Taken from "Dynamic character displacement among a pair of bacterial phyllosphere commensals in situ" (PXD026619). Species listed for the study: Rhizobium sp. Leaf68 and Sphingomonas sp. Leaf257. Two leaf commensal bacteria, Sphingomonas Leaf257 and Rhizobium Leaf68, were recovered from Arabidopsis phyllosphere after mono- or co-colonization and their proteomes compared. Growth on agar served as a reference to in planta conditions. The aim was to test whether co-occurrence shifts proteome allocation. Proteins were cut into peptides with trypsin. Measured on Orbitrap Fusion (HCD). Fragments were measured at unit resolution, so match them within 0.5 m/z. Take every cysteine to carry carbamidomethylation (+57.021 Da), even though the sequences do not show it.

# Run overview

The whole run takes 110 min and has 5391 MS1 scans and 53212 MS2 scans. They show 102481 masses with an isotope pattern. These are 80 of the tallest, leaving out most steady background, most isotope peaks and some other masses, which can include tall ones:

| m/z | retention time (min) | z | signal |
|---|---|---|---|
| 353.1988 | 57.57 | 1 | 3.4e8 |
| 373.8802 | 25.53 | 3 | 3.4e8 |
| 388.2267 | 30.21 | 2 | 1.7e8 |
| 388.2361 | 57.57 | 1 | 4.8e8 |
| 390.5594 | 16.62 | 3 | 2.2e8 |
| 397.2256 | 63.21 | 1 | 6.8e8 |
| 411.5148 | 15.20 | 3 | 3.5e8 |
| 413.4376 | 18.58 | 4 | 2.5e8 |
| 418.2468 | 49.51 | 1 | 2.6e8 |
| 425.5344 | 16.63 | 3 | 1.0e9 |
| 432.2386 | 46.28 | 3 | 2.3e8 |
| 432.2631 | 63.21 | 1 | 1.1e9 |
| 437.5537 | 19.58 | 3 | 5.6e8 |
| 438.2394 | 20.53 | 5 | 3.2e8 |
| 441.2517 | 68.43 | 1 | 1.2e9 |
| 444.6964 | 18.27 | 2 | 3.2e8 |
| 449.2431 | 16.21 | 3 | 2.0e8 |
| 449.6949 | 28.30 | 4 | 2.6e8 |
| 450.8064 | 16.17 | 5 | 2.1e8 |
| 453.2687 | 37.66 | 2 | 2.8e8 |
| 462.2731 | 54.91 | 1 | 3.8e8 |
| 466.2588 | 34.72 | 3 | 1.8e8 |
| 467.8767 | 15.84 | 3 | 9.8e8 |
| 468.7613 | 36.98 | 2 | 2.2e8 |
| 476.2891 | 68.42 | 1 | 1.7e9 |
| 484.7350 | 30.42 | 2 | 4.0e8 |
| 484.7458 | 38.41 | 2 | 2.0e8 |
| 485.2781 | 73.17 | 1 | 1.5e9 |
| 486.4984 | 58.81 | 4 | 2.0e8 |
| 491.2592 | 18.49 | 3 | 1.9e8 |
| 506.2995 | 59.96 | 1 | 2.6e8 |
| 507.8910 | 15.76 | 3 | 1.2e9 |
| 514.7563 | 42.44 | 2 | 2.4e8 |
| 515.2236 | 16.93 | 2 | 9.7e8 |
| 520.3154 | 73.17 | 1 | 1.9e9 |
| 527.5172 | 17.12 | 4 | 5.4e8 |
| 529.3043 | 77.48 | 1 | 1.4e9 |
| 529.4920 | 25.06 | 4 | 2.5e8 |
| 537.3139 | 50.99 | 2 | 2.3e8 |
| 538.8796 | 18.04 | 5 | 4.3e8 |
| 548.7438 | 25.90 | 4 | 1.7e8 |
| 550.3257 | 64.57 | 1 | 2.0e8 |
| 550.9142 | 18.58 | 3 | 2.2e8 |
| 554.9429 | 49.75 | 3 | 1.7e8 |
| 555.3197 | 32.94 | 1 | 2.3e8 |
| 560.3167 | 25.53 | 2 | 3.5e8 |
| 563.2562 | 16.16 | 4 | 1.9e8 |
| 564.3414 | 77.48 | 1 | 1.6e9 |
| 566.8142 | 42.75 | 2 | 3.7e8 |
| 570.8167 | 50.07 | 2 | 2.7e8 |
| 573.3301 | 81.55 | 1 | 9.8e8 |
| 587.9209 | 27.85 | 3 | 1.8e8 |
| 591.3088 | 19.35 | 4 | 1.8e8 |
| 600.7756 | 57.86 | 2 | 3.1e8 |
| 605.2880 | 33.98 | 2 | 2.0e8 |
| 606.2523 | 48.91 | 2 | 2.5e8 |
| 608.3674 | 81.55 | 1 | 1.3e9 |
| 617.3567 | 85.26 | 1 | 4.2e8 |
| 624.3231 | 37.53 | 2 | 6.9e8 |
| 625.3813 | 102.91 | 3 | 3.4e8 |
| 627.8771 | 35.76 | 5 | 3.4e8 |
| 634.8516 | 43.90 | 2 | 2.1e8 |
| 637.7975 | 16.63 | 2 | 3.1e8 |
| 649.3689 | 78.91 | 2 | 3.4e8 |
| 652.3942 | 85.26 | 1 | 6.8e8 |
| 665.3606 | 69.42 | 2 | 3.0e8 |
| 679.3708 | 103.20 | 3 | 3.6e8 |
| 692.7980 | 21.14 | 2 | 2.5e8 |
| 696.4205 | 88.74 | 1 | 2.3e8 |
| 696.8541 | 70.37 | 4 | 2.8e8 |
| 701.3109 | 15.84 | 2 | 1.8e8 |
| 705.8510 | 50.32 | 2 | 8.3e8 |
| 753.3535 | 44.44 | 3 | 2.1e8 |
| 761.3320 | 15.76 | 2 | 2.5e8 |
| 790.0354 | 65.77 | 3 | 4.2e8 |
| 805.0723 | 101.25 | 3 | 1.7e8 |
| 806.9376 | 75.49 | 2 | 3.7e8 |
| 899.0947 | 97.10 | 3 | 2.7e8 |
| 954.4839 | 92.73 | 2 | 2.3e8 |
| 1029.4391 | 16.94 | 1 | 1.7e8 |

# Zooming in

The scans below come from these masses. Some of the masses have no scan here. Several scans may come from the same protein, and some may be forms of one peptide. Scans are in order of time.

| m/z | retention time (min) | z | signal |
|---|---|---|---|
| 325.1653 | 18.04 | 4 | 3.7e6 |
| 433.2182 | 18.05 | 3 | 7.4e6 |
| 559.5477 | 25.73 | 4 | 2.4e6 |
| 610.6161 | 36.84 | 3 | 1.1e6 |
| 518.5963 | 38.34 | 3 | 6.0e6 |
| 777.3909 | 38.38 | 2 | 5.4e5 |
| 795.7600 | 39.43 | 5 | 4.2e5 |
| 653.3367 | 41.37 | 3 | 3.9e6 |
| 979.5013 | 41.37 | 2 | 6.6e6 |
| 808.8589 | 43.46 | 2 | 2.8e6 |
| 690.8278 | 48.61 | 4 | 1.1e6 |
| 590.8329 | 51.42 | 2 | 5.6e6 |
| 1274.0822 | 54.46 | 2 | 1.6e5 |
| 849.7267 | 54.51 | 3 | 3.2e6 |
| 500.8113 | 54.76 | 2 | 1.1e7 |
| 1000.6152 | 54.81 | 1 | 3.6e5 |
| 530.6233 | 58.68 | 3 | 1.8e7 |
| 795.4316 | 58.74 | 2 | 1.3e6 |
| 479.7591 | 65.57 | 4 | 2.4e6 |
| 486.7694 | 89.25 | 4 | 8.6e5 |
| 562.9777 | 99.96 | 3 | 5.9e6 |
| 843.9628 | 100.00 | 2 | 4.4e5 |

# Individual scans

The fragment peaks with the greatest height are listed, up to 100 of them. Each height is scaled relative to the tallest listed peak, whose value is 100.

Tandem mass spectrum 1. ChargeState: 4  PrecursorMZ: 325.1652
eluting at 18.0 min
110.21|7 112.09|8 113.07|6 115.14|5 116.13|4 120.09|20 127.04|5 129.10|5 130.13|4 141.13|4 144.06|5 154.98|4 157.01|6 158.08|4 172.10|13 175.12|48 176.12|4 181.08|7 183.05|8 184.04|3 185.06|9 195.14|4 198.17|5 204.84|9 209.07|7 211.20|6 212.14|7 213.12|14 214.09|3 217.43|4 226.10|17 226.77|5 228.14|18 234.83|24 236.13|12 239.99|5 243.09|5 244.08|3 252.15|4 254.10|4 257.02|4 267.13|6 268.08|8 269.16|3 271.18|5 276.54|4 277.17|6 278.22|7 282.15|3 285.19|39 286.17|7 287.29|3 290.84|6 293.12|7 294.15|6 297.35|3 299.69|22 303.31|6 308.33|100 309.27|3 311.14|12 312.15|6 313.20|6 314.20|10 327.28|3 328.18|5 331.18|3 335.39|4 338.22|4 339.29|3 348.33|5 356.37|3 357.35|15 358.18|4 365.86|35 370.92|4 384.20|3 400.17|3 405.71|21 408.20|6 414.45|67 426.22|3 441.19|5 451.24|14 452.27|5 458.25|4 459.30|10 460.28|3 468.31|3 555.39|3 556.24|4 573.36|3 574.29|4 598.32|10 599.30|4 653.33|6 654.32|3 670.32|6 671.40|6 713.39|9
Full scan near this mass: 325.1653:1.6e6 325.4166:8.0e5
Suggested sequence: INGADPDFHRR (probable, 95%)
Protein: Catalase (N4G62_00010, A0ABU5LKE7, Sphingomonas sanguinis)
Marked peaks:
308.33: y4^2+
414.45: y6^2+
175.12: y1
285.19: b3
365.86: y5^2+
234.83: y3^2+
120.09: immonium F
228.14: b2
451.24: y3-17
236.13: b5^2+
314.20: y2-17
598.32: y4-17
713.39: y5-17
452.27: y3-17 isotope
599.30: y4-17 isotope
331.18: y2
468.31: y3

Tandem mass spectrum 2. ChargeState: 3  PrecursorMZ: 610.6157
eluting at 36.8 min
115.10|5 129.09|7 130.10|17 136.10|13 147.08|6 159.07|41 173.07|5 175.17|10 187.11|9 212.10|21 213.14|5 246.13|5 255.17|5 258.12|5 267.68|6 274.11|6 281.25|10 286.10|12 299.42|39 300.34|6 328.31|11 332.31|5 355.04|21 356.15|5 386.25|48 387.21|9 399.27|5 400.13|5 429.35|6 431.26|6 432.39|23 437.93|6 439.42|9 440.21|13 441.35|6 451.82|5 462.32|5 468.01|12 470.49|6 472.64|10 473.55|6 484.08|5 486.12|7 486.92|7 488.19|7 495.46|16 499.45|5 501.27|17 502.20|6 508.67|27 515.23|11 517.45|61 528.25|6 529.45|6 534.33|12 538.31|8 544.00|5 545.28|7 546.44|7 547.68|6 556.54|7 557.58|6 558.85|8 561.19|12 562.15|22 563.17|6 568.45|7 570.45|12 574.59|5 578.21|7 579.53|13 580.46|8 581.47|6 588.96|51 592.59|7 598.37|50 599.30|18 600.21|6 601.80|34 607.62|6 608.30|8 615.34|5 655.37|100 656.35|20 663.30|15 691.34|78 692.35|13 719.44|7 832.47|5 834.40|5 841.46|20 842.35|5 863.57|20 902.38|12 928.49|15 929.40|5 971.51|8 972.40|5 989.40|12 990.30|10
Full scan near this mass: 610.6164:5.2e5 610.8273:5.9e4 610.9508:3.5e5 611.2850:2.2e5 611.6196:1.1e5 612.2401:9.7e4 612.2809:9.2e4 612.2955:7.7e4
Suggested sequence: GRANYEPNSWGPDGGPR (secure, 99%)
Protein: Catalase (N4G62_00010, A0ABU5LKE7, Sphingomonas sanguinis)
Marked peaks:
655.37: y7
691.34: b6
598.37: y6
386.25: y4
159.07: immonium W
656.35: y7 isotope
841.46: y8
599.30: y6 isotope
501.27: y5
495.46: b9^2+
928.49: y9
692.35: b6 isotope
136.10: immonium Y
579.53: b10-18^2+
534.33: a5
902.38: b8
989.40: b9
570.45: y11^2+
328.31: y7^2+
175.17: y1
387.21: y4 isotope
971.51: b9-18
545.28: b5-17
502.20: y5 isotope
399.27: b4
451.82: b8^2+
842.35: y8 isotope
972.40: b9-18 isotope
929.40: y9 isotope
255.17: y2-17

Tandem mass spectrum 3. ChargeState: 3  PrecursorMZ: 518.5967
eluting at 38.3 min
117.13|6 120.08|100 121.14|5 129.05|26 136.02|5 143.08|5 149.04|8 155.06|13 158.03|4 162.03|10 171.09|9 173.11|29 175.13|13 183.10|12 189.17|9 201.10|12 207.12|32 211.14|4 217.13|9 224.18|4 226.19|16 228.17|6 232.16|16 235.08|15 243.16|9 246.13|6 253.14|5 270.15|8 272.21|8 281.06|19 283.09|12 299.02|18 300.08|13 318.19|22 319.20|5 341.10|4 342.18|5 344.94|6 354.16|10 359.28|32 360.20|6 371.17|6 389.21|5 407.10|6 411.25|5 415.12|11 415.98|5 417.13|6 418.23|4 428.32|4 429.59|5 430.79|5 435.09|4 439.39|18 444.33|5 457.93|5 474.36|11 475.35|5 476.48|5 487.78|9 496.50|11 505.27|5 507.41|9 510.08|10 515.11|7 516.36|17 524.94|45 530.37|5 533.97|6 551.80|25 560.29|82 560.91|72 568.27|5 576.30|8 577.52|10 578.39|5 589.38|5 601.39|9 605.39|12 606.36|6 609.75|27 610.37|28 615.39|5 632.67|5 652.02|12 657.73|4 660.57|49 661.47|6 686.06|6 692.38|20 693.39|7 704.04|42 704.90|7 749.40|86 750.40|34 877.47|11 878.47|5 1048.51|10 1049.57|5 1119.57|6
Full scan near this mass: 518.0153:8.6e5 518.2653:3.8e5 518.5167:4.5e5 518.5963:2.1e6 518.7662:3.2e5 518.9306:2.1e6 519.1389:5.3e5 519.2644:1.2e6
Suggested sequence: FSTVAGNKGSMDLAR (secure, 99%)
Protein: Catalase (N4G62_00010, A0ABU5LKE7, Sphingomonas sanguinis)
Marked peaks:
120.08: immonium F
749.40: y7
560.29: y11^2+
660.57: y13^2+
524.94: y10^2+
704.04: y14^2+
750.40: y7 isotope
359.28: y3
207.12: a2
609.75: y12^2+
318.19: b3-18
692.38: y6
439.39: y8^2+
235.08: b2
175.13: y1
605.39: y5
496.50: y9^2+
474.36: y4
877.47: y8
1048.51: y10
217.13: b2-18
693.39: y6 isotope
360.20: y3 isotope
246.13: y2
1119.57: y11
606.36: y5 isotope
228.17: y2-18
878.47: y8 isotope
1049.57: y10 isotope

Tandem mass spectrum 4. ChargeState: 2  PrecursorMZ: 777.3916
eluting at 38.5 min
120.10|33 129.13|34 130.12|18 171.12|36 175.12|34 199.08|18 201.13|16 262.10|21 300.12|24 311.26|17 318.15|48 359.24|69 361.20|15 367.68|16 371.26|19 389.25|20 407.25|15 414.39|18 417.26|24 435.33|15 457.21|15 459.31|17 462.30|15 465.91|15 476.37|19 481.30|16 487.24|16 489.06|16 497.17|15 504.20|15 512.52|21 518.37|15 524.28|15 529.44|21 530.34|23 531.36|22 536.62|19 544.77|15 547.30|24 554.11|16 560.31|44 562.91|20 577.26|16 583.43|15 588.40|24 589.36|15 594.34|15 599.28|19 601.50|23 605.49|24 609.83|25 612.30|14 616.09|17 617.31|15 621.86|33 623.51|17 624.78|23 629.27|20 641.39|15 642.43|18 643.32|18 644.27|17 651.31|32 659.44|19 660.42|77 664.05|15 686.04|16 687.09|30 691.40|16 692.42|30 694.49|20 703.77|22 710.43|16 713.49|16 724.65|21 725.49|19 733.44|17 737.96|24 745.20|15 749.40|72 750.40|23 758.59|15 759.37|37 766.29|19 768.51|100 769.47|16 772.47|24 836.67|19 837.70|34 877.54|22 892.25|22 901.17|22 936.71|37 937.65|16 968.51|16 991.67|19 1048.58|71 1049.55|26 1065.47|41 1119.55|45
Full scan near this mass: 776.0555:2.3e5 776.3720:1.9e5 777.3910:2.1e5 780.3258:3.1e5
Same neutral mass as scan 3, in a different charge state and at about the same time. The peaks in common include scan 3's y6, y7, y8, y10, y11, y11^2+, y12^2+ and y13^2+.
Suggested sequence: FSTVAGNKGSMDLAR (secure, 99%)
Protein: Catalase (N4G62_00010, A0ABU5LKE7, Sphingomonas sanguinis)
Marked peaks:
768.51: p-18^2+
660.42: y13^2+
749.40: y7
1048.58: y10
359.24: y3
318.15: b3-18
1119.55: y11
560.31: y11^2+
175.12: y1
692.42: y6
1049.55: y10 isotope
609.83: y12^2+
417.26: b4-18
750.40: y7 isotope
877.54: y8
435.33: b4
407.25: a4
457.21: y4-17

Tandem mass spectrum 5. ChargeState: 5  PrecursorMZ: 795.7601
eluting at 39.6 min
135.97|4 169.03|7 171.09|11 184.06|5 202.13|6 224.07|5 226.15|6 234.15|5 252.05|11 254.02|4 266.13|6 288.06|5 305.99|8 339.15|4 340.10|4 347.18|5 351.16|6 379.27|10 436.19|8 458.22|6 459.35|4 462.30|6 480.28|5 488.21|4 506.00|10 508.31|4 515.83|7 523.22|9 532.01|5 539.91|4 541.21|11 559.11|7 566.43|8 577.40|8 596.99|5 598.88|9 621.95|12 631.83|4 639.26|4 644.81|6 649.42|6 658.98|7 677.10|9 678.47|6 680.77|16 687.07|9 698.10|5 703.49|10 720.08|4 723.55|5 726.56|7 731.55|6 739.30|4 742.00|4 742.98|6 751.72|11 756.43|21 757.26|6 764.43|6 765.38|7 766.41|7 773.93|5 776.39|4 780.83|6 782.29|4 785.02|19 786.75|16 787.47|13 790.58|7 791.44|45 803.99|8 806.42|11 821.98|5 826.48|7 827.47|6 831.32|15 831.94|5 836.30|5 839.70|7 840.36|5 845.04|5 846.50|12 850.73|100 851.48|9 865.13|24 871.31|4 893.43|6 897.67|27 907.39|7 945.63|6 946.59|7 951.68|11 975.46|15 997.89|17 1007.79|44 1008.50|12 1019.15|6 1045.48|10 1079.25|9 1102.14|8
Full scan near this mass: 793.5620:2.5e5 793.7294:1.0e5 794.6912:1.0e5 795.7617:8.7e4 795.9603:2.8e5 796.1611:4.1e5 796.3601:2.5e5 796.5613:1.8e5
Suggested sequence: GETSTTPPALPAGSDTPTHYAEPQGHGGETHQSTDDTAR (secure, 99%)
Protein: Catalase (N4G62_00010, A0ABU5LKE7, Sphingomonas sanguinis)
Marked peaks:
1007.79: y29^3+
897.67: y17^2+ or y25-18^3+
865.13: y24^3+
756.43: y14^2+
785.02: y15^2+
997.89: y19^2+
975.46: y28^3+
951.68: y27^3+
1045.48: y30^3+
1079.25: y20^2+
577.40: y5 or b6
169.03: b2-18
765.38: y7
462.30: y4
458.22: b5-18
893.43: y8
288.06: b3

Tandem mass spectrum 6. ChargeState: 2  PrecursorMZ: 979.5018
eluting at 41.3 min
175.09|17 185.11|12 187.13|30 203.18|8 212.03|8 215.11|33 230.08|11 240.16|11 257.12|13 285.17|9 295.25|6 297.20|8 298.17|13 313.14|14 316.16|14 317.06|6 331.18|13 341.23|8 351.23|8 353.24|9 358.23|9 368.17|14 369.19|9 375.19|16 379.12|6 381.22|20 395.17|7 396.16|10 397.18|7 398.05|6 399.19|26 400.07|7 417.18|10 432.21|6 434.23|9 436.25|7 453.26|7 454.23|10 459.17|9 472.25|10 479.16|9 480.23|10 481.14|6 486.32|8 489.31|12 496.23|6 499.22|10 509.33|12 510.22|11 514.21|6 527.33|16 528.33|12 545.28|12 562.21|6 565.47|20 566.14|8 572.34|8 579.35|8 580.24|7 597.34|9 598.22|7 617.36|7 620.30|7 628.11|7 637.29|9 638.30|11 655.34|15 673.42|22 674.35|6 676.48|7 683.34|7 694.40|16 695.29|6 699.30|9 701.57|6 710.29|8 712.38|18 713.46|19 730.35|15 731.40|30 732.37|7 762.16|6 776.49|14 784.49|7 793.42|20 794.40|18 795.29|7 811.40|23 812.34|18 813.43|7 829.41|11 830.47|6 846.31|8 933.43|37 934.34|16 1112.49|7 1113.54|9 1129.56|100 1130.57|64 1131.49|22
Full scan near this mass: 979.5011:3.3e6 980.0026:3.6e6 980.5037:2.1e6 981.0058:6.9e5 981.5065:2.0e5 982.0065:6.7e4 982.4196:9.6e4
Suggested sequence: TLTTQQGVPVSDNQNSLR (secure, 99%)
Protein: Catalase (N4G62_00010, A0ABU5LKE7, Sphingomonas sanguinis)
Marked peaks:
1129.56: y10
1130.57: y10 isotope
933.43: y8
215.11: b2
187.13: a2
731.40: y6
399.19: b4-18
811.40: b8-18
673.42: b6
565.47: y10^2+
712.38: b7-18
175.09: y1
934.34: y8 isotope
375.19: y3
527.33: b5-18
655.34: b6-18
730.35: b7
316.16: b3
298.17: b3-18
489.31: y4
545.28: b5
829.41: b8
417.18: b4
472.25: y4-17
358.23: y3-17
846.31: y7
732.37: y6 isotope
617.36: y5
400.07: b4-18 isotope
830.47: b8 isotope
674.35: b6 isotope

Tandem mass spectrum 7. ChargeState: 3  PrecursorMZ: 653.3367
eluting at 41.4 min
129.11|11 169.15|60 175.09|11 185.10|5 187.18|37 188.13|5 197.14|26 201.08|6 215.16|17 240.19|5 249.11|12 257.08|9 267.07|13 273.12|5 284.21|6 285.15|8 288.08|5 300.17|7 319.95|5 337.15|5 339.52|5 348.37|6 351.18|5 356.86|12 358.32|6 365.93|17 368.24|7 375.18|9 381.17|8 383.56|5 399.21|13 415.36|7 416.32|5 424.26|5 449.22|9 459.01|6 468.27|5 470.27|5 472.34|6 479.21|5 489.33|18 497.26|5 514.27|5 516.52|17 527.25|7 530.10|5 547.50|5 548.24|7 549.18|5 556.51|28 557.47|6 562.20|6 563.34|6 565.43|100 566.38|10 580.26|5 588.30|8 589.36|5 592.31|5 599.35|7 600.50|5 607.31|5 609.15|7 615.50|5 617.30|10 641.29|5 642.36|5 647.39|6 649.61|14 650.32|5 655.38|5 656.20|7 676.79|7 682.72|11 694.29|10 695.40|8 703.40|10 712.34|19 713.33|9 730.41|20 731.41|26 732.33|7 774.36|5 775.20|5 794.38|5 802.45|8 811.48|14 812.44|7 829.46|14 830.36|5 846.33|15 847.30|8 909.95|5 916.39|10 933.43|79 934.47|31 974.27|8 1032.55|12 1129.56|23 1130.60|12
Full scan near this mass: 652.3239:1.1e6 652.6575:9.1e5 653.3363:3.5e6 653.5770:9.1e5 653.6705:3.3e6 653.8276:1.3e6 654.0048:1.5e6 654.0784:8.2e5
The same neutral mass as scan 6, in a different charge state and at about the same time. The peaks in common include that scan's y3, y4, y5, y6, y7, y8, y10 and y10^2+.
Suggested sequence: TLTTQQGVPVSDNQNSLR (secure, 99%)
Protein: Catalase (N4G62_00010, A0ABU5LKE7, Sphingomonas sanguinis)
Marked peaks:
565.43: y10^2+
933.43: y8
187.18: a2
934.47: y8 isotope
731.41: y6
197.14: b2-18
1129.56: y10
730.41: b7
712.34: b7-18
489.33: y4
215.16: b2
846.33: y7
811.48: b8-18
829.46: b8
399.21: b4-18
1032.55: y9
1130.60: y10 isotope
175.09: y1
617.30: y5
916.39: y8-17
375.18: y3
847.30: y7 isotope
732.33: y6 isotope
599.35: y5-18
655.38: b6-18
830.36: b8 isotope

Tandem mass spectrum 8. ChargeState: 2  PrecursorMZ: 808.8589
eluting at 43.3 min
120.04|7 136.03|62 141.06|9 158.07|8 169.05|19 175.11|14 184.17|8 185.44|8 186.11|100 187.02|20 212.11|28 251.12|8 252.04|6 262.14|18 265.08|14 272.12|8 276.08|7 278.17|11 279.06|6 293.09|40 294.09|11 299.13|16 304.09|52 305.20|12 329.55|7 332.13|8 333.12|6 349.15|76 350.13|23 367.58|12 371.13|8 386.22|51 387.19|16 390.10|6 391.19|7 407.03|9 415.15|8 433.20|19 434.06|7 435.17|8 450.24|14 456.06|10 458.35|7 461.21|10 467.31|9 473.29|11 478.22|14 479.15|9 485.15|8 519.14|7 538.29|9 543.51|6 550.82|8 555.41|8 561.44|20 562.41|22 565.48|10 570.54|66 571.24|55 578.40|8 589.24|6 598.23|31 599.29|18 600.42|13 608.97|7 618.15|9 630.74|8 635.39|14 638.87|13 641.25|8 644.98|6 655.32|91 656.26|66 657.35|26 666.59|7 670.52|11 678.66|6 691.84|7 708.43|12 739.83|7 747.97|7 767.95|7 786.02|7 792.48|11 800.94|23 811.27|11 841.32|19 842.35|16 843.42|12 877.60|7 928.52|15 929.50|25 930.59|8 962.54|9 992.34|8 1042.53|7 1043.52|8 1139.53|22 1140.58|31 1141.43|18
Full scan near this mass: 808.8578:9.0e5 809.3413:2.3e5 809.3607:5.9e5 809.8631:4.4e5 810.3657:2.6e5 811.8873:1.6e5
Against scan 2, this peptide measures about 213.12 Da lighter. Shared peaks include that scan's y1, y4, y6, y7, y8, y9 and y11^2+. Shifted by that mass: scan 2's b4 to 186.11 (b2 here), b6 to 478.22 (b4 here).
Suggested sequence: ANYEPNSWGPDGGPR (secure, 99%)
Protein: Catalase (N4G62_00010, A0ABU5LKE7, Sphingomonas sanguinis)
Marked peaks:
186.11: b2
655.32: y7
349.15: b3
570.54: y11^2+
136.03: immonium Y
386.22: y4
598.23: y6
350.13: b3 isotope
1139.53: y11
169.05: b2-17
841.32: y8
387.19: y4 isotope
928.52: y9
175.11: y1
478.22: b4
450.24: a4
461.21: b4-17
962.54: b8
158.07: a2 or y1-17
272.12: y2
332.13: b3-17
1042.53: y10

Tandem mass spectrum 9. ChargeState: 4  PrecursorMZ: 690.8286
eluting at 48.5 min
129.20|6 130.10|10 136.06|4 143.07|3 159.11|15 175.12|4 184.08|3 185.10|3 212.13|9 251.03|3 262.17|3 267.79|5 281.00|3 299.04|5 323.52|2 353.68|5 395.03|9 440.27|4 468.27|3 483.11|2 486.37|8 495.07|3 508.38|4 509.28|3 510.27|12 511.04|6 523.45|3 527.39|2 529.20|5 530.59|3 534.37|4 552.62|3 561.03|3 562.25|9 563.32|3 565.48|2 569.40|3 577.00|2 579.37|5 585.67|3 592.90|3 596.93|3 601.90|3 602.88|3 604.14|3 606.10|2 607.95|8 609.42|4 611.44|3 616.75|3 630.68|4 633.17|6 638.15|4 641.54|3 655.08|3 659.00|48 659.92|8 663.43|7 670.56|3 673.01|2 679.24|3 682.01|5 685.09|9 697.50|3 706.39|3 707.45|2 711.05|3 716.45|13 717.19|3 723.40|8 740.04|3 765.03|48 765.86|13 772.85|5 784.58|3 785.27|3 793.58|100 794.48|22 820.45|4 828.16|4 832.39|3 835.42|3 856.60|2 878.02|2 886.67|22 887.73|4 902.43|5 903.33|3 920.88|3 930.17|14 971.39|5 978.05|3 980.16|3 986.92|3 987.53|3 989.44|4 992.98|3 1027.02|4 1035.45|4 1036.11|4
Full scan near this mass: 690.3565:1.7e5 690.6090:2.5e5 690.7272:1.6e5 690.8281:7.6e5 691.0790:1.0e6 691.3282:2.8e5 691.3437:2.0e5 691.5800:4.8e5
Relative to scan 2, the neutral mass is about 930.46 Da heavier. The peaks in common include scan 2's b8, b9 and y1. Shifted by that mass, divided by the ion's charge: that scan's y7^2+ to 793.58 (y15^2+ here).
Suggested sequence: GRANYEPNSWGPDGGPRENPTIGYR (secure, 99%)
Protein: Catalase (N4G62_00010, A0ABU5LKE7, Sphingomonas sanguinis)
Marked peaks:
793.58: y15^2+
765.03: y14^2+
659.00: y12^2+
886.67: y16^2+
159.11: immonium W
930.17: y17^2+
716.45: y13^2+
510.27: y14^3+
562.25: b5
395.03: y3 or b7^2+
607.95: b11-18^2+
902.43: b8
508.38: y4
609.42: y5
989.44: b9
136.06: immonium Y
175.12: y1
820.45: y7
706.39: y6
903.33: b8 isotope
563.32: b5 isotope

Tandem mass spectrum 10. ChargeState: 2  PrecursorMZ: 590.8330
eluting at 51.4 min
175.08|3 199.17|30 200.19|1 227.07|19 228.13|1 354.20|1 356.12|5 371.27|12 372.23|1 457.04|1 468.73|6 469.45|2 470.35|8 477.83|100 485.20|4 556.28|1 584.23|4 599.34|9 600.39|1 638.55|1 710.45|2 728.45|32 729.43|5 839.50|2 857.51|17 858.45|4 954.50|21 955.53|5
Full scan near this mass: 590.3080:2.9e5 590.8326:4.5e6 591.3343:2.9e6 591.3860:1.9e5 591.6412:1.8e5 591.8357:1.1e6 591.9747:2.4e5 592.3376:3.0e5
Suggested sequence: LIPEEEVPVR (secure, 99%)
Protein: Catalase (N4G62_00010, A0ABU5LKE7, Sphingomonas sanguinis)
Marked peaks:
477.83: y8^2+
728.45: y6
199.17: a2
954.50: y8
227.07: b2
857.51: y7
371.27: y3
599.34: y5
470.35: y4
468.73: y8-18^2+
729.43: y6 isotope
955.53: y8 isotope
858.45: y7 isotope
175.08: y1
710.45: y6-18
600.39: y5 isotope
372.23: y3 isotope

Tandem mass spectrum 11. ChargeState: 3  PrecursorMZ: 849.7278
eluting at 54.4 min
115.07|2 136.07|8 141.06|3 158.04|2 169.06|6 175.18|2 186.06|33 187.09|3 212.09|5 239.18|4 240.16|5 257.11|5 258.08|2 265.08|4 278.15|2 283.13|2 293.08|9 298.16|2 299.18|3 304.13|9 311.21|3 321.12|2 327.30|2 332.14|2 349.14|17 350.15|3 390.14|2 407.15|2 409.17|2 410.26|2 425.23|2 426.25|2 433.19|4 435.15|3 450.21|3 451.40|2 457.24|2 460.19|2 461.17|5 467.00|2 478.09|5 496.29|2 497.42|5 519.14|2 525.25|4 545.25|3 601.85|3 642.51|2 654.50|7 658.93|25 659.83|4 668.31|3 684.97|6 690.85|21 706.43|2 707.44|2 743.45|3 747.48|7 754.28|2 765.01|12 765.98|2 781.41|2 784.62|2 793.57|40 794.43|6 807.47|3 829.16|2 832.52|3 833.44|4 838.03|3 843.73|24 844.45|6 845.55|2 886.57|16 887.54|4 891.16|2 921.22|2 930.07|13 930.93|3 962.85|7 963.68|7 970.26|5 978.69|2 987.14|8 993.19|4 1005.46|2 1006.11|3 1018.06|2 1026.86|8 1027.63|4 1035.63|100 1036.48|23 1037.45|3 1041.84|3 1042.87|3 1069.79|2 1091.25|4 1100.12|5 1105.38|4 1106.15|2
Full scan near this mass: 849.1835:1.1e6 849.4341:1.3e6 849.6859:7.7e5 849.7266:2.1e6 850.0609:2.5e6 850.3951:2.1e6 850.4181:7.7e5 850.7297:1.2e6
Compared with scan 9, this peptide measures about 213.12 Da lighter. Recurring here: scan 9's y1, y6, y12^2+, y14^2+, y15^2+, y16^2+ and y17^2+. Shifted by that mass: scan 9's b5 to 349.14 (b3 here).
Suggested sequence: ANYEPNSWGPDGGPRENPTIGYR (secure, 99%)
Protein: Catalase (N4G62_00010, A0ABU5LKE7, Sphingomonas sanguinis)
Marked peaks:
1035.63: y19^2+
793.57: y15^2+
186.06: b2
658.93: y12^2+
843.73: p-18^3+
690.85: y19^3+
349.14: b3
886.57: y16^2+
930.07: y17^2+
765.01: y14^2+
136.07: immonium Y
987.14: y18^2+
1100.12: y20^2+
461.17: b4-17
350.15: b3 isotope
175.18: y1
706.43: y6

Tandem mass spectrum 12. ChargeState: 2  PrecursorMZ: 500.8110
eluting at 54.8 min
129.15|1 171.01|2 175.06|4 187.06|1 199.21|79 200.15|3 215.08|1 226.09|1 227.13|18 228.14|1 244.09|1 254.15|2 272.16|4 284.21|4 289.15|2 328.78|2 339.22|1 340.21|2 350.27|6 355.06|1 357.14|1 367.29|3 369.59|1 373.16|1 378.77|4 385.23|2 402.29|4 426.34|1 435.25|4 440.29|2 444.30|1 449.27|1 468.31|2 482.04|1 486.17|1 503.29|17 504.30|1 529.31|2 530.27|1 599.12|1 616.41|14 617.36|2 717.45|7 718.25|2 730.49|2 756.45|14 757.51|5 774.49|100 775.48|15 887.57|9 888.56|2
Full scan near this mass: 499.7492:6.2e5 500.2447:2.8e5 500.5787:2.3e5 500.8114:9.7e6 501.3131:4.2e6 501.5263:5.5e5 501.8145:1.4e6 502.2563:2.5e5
Suggested sequence: IIGTLTLNR (secure, 99%)
Protein: Catalase (N4G62_00010, A0ABU5LKE7, Sphingomonas sanguinis)
Marked peaks:
774.49: y7
199.21: a2
227.13: b2
503.29: y4
775.48: y7 isotope
616.41: y5
756.45: y7-18
887.57: y8
717.45: y6
350.27: y6-18^2+
272.16: y2-17
435.25: y8-18^2+
284.21: b3
378.77: y7-18^2+
175.06: y1
402.29: y3
367.29: b4-18
718.25: y6 isotope
888.56: y8 isotope
617.36: y5 isotope
504.30: y4 isotope

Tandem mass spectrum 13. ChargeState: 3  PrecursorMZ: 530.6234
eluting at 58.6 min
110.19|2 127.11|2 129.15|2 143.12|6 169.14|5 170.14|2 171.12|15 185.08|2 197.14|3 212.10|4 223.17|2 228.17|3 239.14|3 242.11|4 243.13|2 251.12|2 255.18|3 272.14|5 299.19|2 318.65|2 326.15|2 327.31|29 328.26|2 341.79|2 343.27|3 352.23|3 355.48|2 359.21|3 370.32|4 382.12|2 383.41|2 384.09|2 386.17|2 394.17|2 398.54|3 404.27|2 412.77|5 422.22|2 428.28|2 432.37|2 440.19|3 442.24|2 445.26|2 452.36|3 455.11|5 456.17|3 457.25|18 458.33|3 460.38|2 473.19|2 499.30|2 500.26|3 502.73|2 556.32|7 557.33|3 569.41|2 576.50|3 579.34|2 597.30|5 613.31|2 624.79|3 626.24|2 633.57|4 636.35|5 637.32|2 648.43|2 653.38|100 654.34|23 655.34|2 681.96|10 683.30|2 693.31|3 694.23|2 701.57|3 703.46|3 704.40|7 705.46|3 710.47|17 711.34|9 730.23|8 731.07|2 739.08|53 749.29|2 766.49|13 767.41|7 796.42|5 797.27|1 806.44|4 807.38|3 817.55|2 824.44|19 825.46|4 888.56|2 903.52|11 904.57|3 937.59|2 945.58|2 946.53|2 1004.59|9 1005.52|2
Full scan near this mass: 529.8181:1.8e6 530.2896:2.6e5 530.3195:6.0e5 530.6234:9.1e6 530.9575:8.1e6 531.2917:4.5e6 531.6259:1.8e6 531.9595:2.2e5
Suggested sequence: LGGPNFTHIPVNAPR (secure, 99%)
Protein: Catalase (N4G62_00010, A0ABU5LKE7, Sphingomonas sanguinis)
Marked peaks:
653.38: y6
739.08: y14^2+
327.31: y6^2+
654.34: y6 isotope
824.44: b8
457.25: y4
710.47: y13^2+
171.12: b2
766.49: y7
903.52: y8
681.96: y12^2+
1004.59: y9
556.32: y5
767.41: y7 isotope
143.12: a2
636.35: y6-17
412.77: b8^2+
272.14: y2
806.44: b8-18
825.46: b8 isotope
452.36: y8^2+
576.50: y10^2+
255.18: y2-17
343.27: y3
440.19: y4-17
228.17: b3
458.33: y4 isotope
904.57: y8 isotope
557.33: y5 isotope
937.59: b9
326.15: y3-17
1005.52: y9 isotope
637.32: y6-17 isotope

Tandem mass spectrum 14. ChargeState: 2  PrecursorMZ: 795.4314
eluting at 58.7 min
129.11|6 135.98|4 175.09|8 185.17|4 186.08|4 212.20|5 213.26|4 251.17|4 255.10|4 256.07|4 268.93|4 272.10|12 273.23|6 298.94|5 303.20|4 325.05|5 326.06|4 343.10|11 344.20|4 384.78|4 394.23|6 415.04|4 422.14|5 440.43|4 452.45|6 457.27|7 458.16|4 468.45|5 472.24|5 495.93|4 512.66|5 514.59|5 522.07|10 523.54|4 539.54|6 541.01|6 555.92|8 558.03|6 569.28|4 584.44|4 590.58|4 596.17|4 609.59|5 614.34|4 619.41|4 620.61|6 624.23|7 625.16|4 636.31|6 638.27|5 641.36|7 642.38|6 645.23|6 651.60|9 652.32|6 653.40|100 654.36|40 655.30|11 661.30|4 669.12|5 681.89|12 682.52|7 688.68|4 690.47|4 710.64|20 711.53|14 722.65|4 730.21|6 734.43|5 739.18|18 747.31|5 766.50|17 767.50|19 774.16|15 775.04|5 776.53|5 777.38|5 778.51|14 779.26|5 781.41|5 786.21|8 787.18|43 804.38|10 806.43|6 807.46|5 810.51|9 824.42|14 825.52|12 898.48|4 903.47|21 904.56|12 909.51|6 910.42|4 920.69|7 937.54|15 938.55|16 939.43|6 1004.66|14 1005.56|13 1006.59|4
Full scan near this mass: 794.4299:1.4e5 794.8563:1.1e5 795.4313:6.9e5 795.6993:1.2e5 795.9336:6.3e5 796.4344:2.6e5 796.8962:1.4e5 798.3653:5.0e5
The same neutral mass as scan 13, in a different charge state and at about the same time. The peaks in common include that scan's y4, y6, y7, y8, y9, y12^2+, y13^2+ and y14^2+.
Suggested sequence: LGGPNFTHIPVNAPR (secure, 99%)
Protein: Catalase (N4G62_00010, A0ABU5LKE7, Sphingomonas sanguinis)
Marked peaks:
653.40: y6
654.36: y6 isotope
903.47: y8
710.64: y13^2+
739.18: y14^2+
766.50: y7
937.54: b9
1004.66: y9
824.42: b8
272.10: y2
681.89: y12^2+
904.56: y8 isotope
343.10: y3
175.09: y1
457.27: y4
636.31: y6-17
806.43: b8-18
422.14: b5-17
569.28: b6-17

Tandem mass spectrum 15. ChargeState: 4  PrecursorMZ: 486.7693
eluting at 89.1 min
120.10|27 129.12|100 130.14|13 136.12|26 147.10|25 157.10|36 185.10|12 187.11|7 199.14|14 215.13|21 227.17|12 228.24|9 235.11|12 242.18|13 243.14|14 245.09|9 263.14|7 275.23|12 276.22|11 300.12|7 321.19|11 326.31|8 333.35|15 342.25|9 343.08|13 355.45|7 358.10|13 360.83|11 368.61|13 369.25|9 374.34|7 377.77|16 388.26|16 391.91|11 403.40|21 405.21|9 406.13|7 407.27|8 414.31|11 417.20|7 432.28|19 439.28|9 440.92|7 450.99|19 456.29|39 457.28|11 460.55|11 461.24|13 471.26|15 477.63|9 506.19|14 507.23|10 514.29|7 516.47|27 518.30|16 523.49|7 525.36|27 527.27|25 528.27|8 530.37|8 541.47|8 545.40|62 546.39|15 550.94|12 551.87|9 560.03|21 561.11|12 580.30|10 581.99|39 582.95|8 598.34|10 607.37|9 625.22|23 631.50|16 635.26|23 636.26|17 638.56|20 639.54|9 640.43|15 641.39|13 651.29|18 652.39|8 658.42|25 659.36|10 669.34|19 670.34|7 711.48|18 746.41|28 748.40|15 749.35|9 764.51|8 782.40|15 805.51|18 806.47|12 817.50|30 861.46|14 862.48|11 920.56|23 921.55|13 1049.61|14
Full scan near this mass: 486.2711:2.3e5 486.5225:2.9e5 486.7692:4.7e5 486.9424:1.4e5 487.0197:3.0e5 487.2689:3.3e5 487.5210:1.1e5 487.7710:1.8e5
Suggested sequence: AGERGPTLLEDFILREK (secure, 99%)
Protein: Catalase (N4G62_00010, A0ABU5LKE7, Sphingomonas sanguinis)
Marked peaks:
129.12: b2
545.40: y4
581.99: y9^2+
525.36: y8^2+
120.10: immonium F
658.42: y5
147.10: y1
920.56: y7
638.56: y10^2+
432.28: y3
669.34: b7
651.29: b7-18
805.51: y6
471.26: b5
782.40: b8
546.39: y4 isotope
640.43: y5-18
1049.61: y8
921.55: y7 isotope
806.47: y6 isotope
391.91: b8^2+
414.31: b4 or y3-18
276.22: y2
659.36: y5 isotope
764.51: b8-18
670.34: b7 isotope

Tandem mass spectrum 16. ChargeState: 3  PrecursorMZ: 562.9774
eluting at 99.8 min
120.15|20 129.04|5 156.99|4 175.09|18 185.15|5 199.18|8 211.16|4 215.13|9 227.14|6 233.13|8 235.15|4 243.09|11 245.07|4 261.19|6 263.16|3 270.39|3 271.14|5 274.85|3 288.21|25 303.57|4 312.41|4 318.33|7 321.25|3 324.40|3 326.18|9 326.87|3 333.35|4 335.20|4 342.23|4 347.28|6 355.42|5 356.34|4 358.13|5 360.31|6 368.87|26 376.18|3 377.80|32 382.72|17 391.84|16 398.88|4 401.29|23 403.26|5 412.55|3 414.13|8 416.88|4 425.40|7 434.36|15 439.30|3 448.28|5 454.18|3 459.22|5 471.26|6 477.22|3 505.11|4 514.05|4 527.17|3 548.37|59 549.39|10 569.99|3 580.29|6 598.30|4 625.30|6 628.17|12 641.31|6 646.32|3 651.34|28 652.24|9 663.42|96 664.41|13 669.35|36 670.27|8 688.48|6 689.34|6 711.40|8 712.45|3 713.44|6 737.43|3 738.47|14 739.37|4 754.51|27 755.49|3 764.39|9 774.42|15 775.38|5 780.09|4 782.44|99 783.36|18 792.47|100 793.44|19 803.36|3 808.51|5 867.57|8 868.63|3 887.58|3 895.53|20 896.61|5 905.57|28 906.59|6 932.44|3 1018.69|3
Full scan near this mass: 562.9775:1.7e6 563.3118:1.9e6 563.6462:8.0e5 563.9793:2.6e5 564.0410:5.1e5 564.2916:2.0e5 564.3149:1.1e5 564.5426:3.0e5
Compared with scan 15, the neutral mass is about 257.14 Da lighter. Shared peaks include that scan's b2, b5, b7, b8 and b8^2+. Moved by the same mass: scan 15's y3 to 175.09 (y1 here), y4 to 288.21 (y2 here), y5 to 401.29 (y3 here), y6 to 548.37 (y4 here), y7 to 663.42 (y5 here).
Suggested sequence: AGERGPTLLEDFILR (secure, 99%)
Protein: Catalase (N4G62_00010, A0ABU5LKE7, Sphingomonas sanguinis)
Marked peaks:
792.47: y6
782.44: b8
663.42: y5
548.37: y4
669.35: b7
905.57: y7
651.34: b7-18
288.21: y2
401.29: y3
120.15: immonium F
895.53: b9
793.44: y6 isotope
175.09: y1
783.36: b8 isotope
382.72: b8-18^2+
391.84: b8^2+
774.42: y6-18
664.41: y5 isotope
549.39: y4 isotope
764.39: b8-18
652.24: b7-18 isotope
326.18: b7-18^2+
414.13: b4
670.27: b7 isotope
906.59: y7 isotope
471.26: b5
808.51: y14^2+
448.28: b9^2+
129.04: b2
896.61: b9 isotope
335.20: b7^2+
780.09: y13^2+
1018.69: y8
454.18: b5-17

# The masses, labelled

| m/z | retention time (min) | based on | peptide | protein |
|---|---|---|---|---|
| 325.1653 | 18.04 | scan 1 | INGADPDFHRR | Catalase (A0ABU5LKE7) |
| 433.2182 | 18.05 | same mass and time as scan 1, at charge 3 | INGADPDFHRR | Catalase (A0ABU5LKE7) |
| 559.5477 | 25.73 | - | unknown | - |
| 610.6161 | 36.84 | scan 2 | GRANYEPNSWGPDGGPR | Catalase (A0ABU5LKE7) |
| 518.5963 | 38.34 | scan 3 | FSTVAGNKGSMDLAR | Catalase (A0ABU5LKE7) |
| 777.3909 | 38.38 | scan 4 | FSTVAGNKGSMDLAR | Catalase (A0ABU5LKE7) |
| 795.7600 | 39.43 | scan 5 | GETSTTPPALPAGSDTPTHYAEPQGHGGETHQSTDDTAR | Catalase (A0ABU5LKE7) |
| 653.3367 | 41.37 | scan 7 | TLTTQQGVPVSDNQNSLR | Catalase (A0ABU5LKE7) |
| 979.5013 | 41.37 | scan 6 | TLTTQQGVPVSDNQNSLR | Catalase (A0ABU5LKE7) |
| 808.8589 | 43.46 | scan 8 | ANYEPNSWGPDGGPR | Catalase (A0ABU5LKE7) |
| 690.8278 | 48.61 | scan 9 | GRANYEPNSWGPDGGPRENPTIGYR | Catalase (A0ABU5LKE7) |
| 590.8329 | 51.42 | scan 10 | LIPEEEVPVR | Catalase (A0ABU5LKE7) |
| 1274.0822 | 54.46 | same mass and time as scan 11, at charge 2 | ANYEPNSWGPDGGPRENPTIGYR | Catalase (A0ABU5LKE7) |
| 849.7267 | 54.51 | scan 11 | ANYEPNSWGPDGGPRENPTIGYR | Catalase (A0ABU5LKE7) |
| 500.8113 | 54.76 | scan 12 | IIGTLTLNR | Catalase (A0ABU5LKE7) |
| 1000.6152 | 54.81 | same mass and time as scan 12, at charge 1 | IIGTLTLNR | Catalase (A0ABU5LKE7) |
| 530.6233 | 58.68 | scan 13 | LGGPNFTHIPVNAPR | Catalase (A0ABU5LKE7) |
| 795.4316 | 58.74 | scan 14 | LGGPNFTHIPVNAPR | Catalase (A0ABU5LKE7) |
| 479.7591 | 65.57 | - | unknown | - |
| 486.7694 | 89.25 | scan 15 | AGERGPTLLEDFILREK | Catalase (A0ABU5LKE7) |
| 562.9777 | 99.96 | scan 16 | AGERGPTLLEDFILR | Catalase (A0ABU5LKE7) |
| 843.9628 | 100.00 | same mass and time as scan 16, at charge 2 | AGERGPTLLEDFILR | Catalase (A0ABU5LKE7) |

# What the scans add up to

- Scans 1, 2, 3, 4, 5, 6, 7, 8, 9, 10, 11, 12, 13, 14, 15 and 16: 13 peptides of Catalase (N4G62_00010, A0ABU5LKE7, Sphingomonas sanguinis). These scans cover residues 14-87, 140-154, 284-294, 333-351, 397-411 and 430-454 of its 726 residues.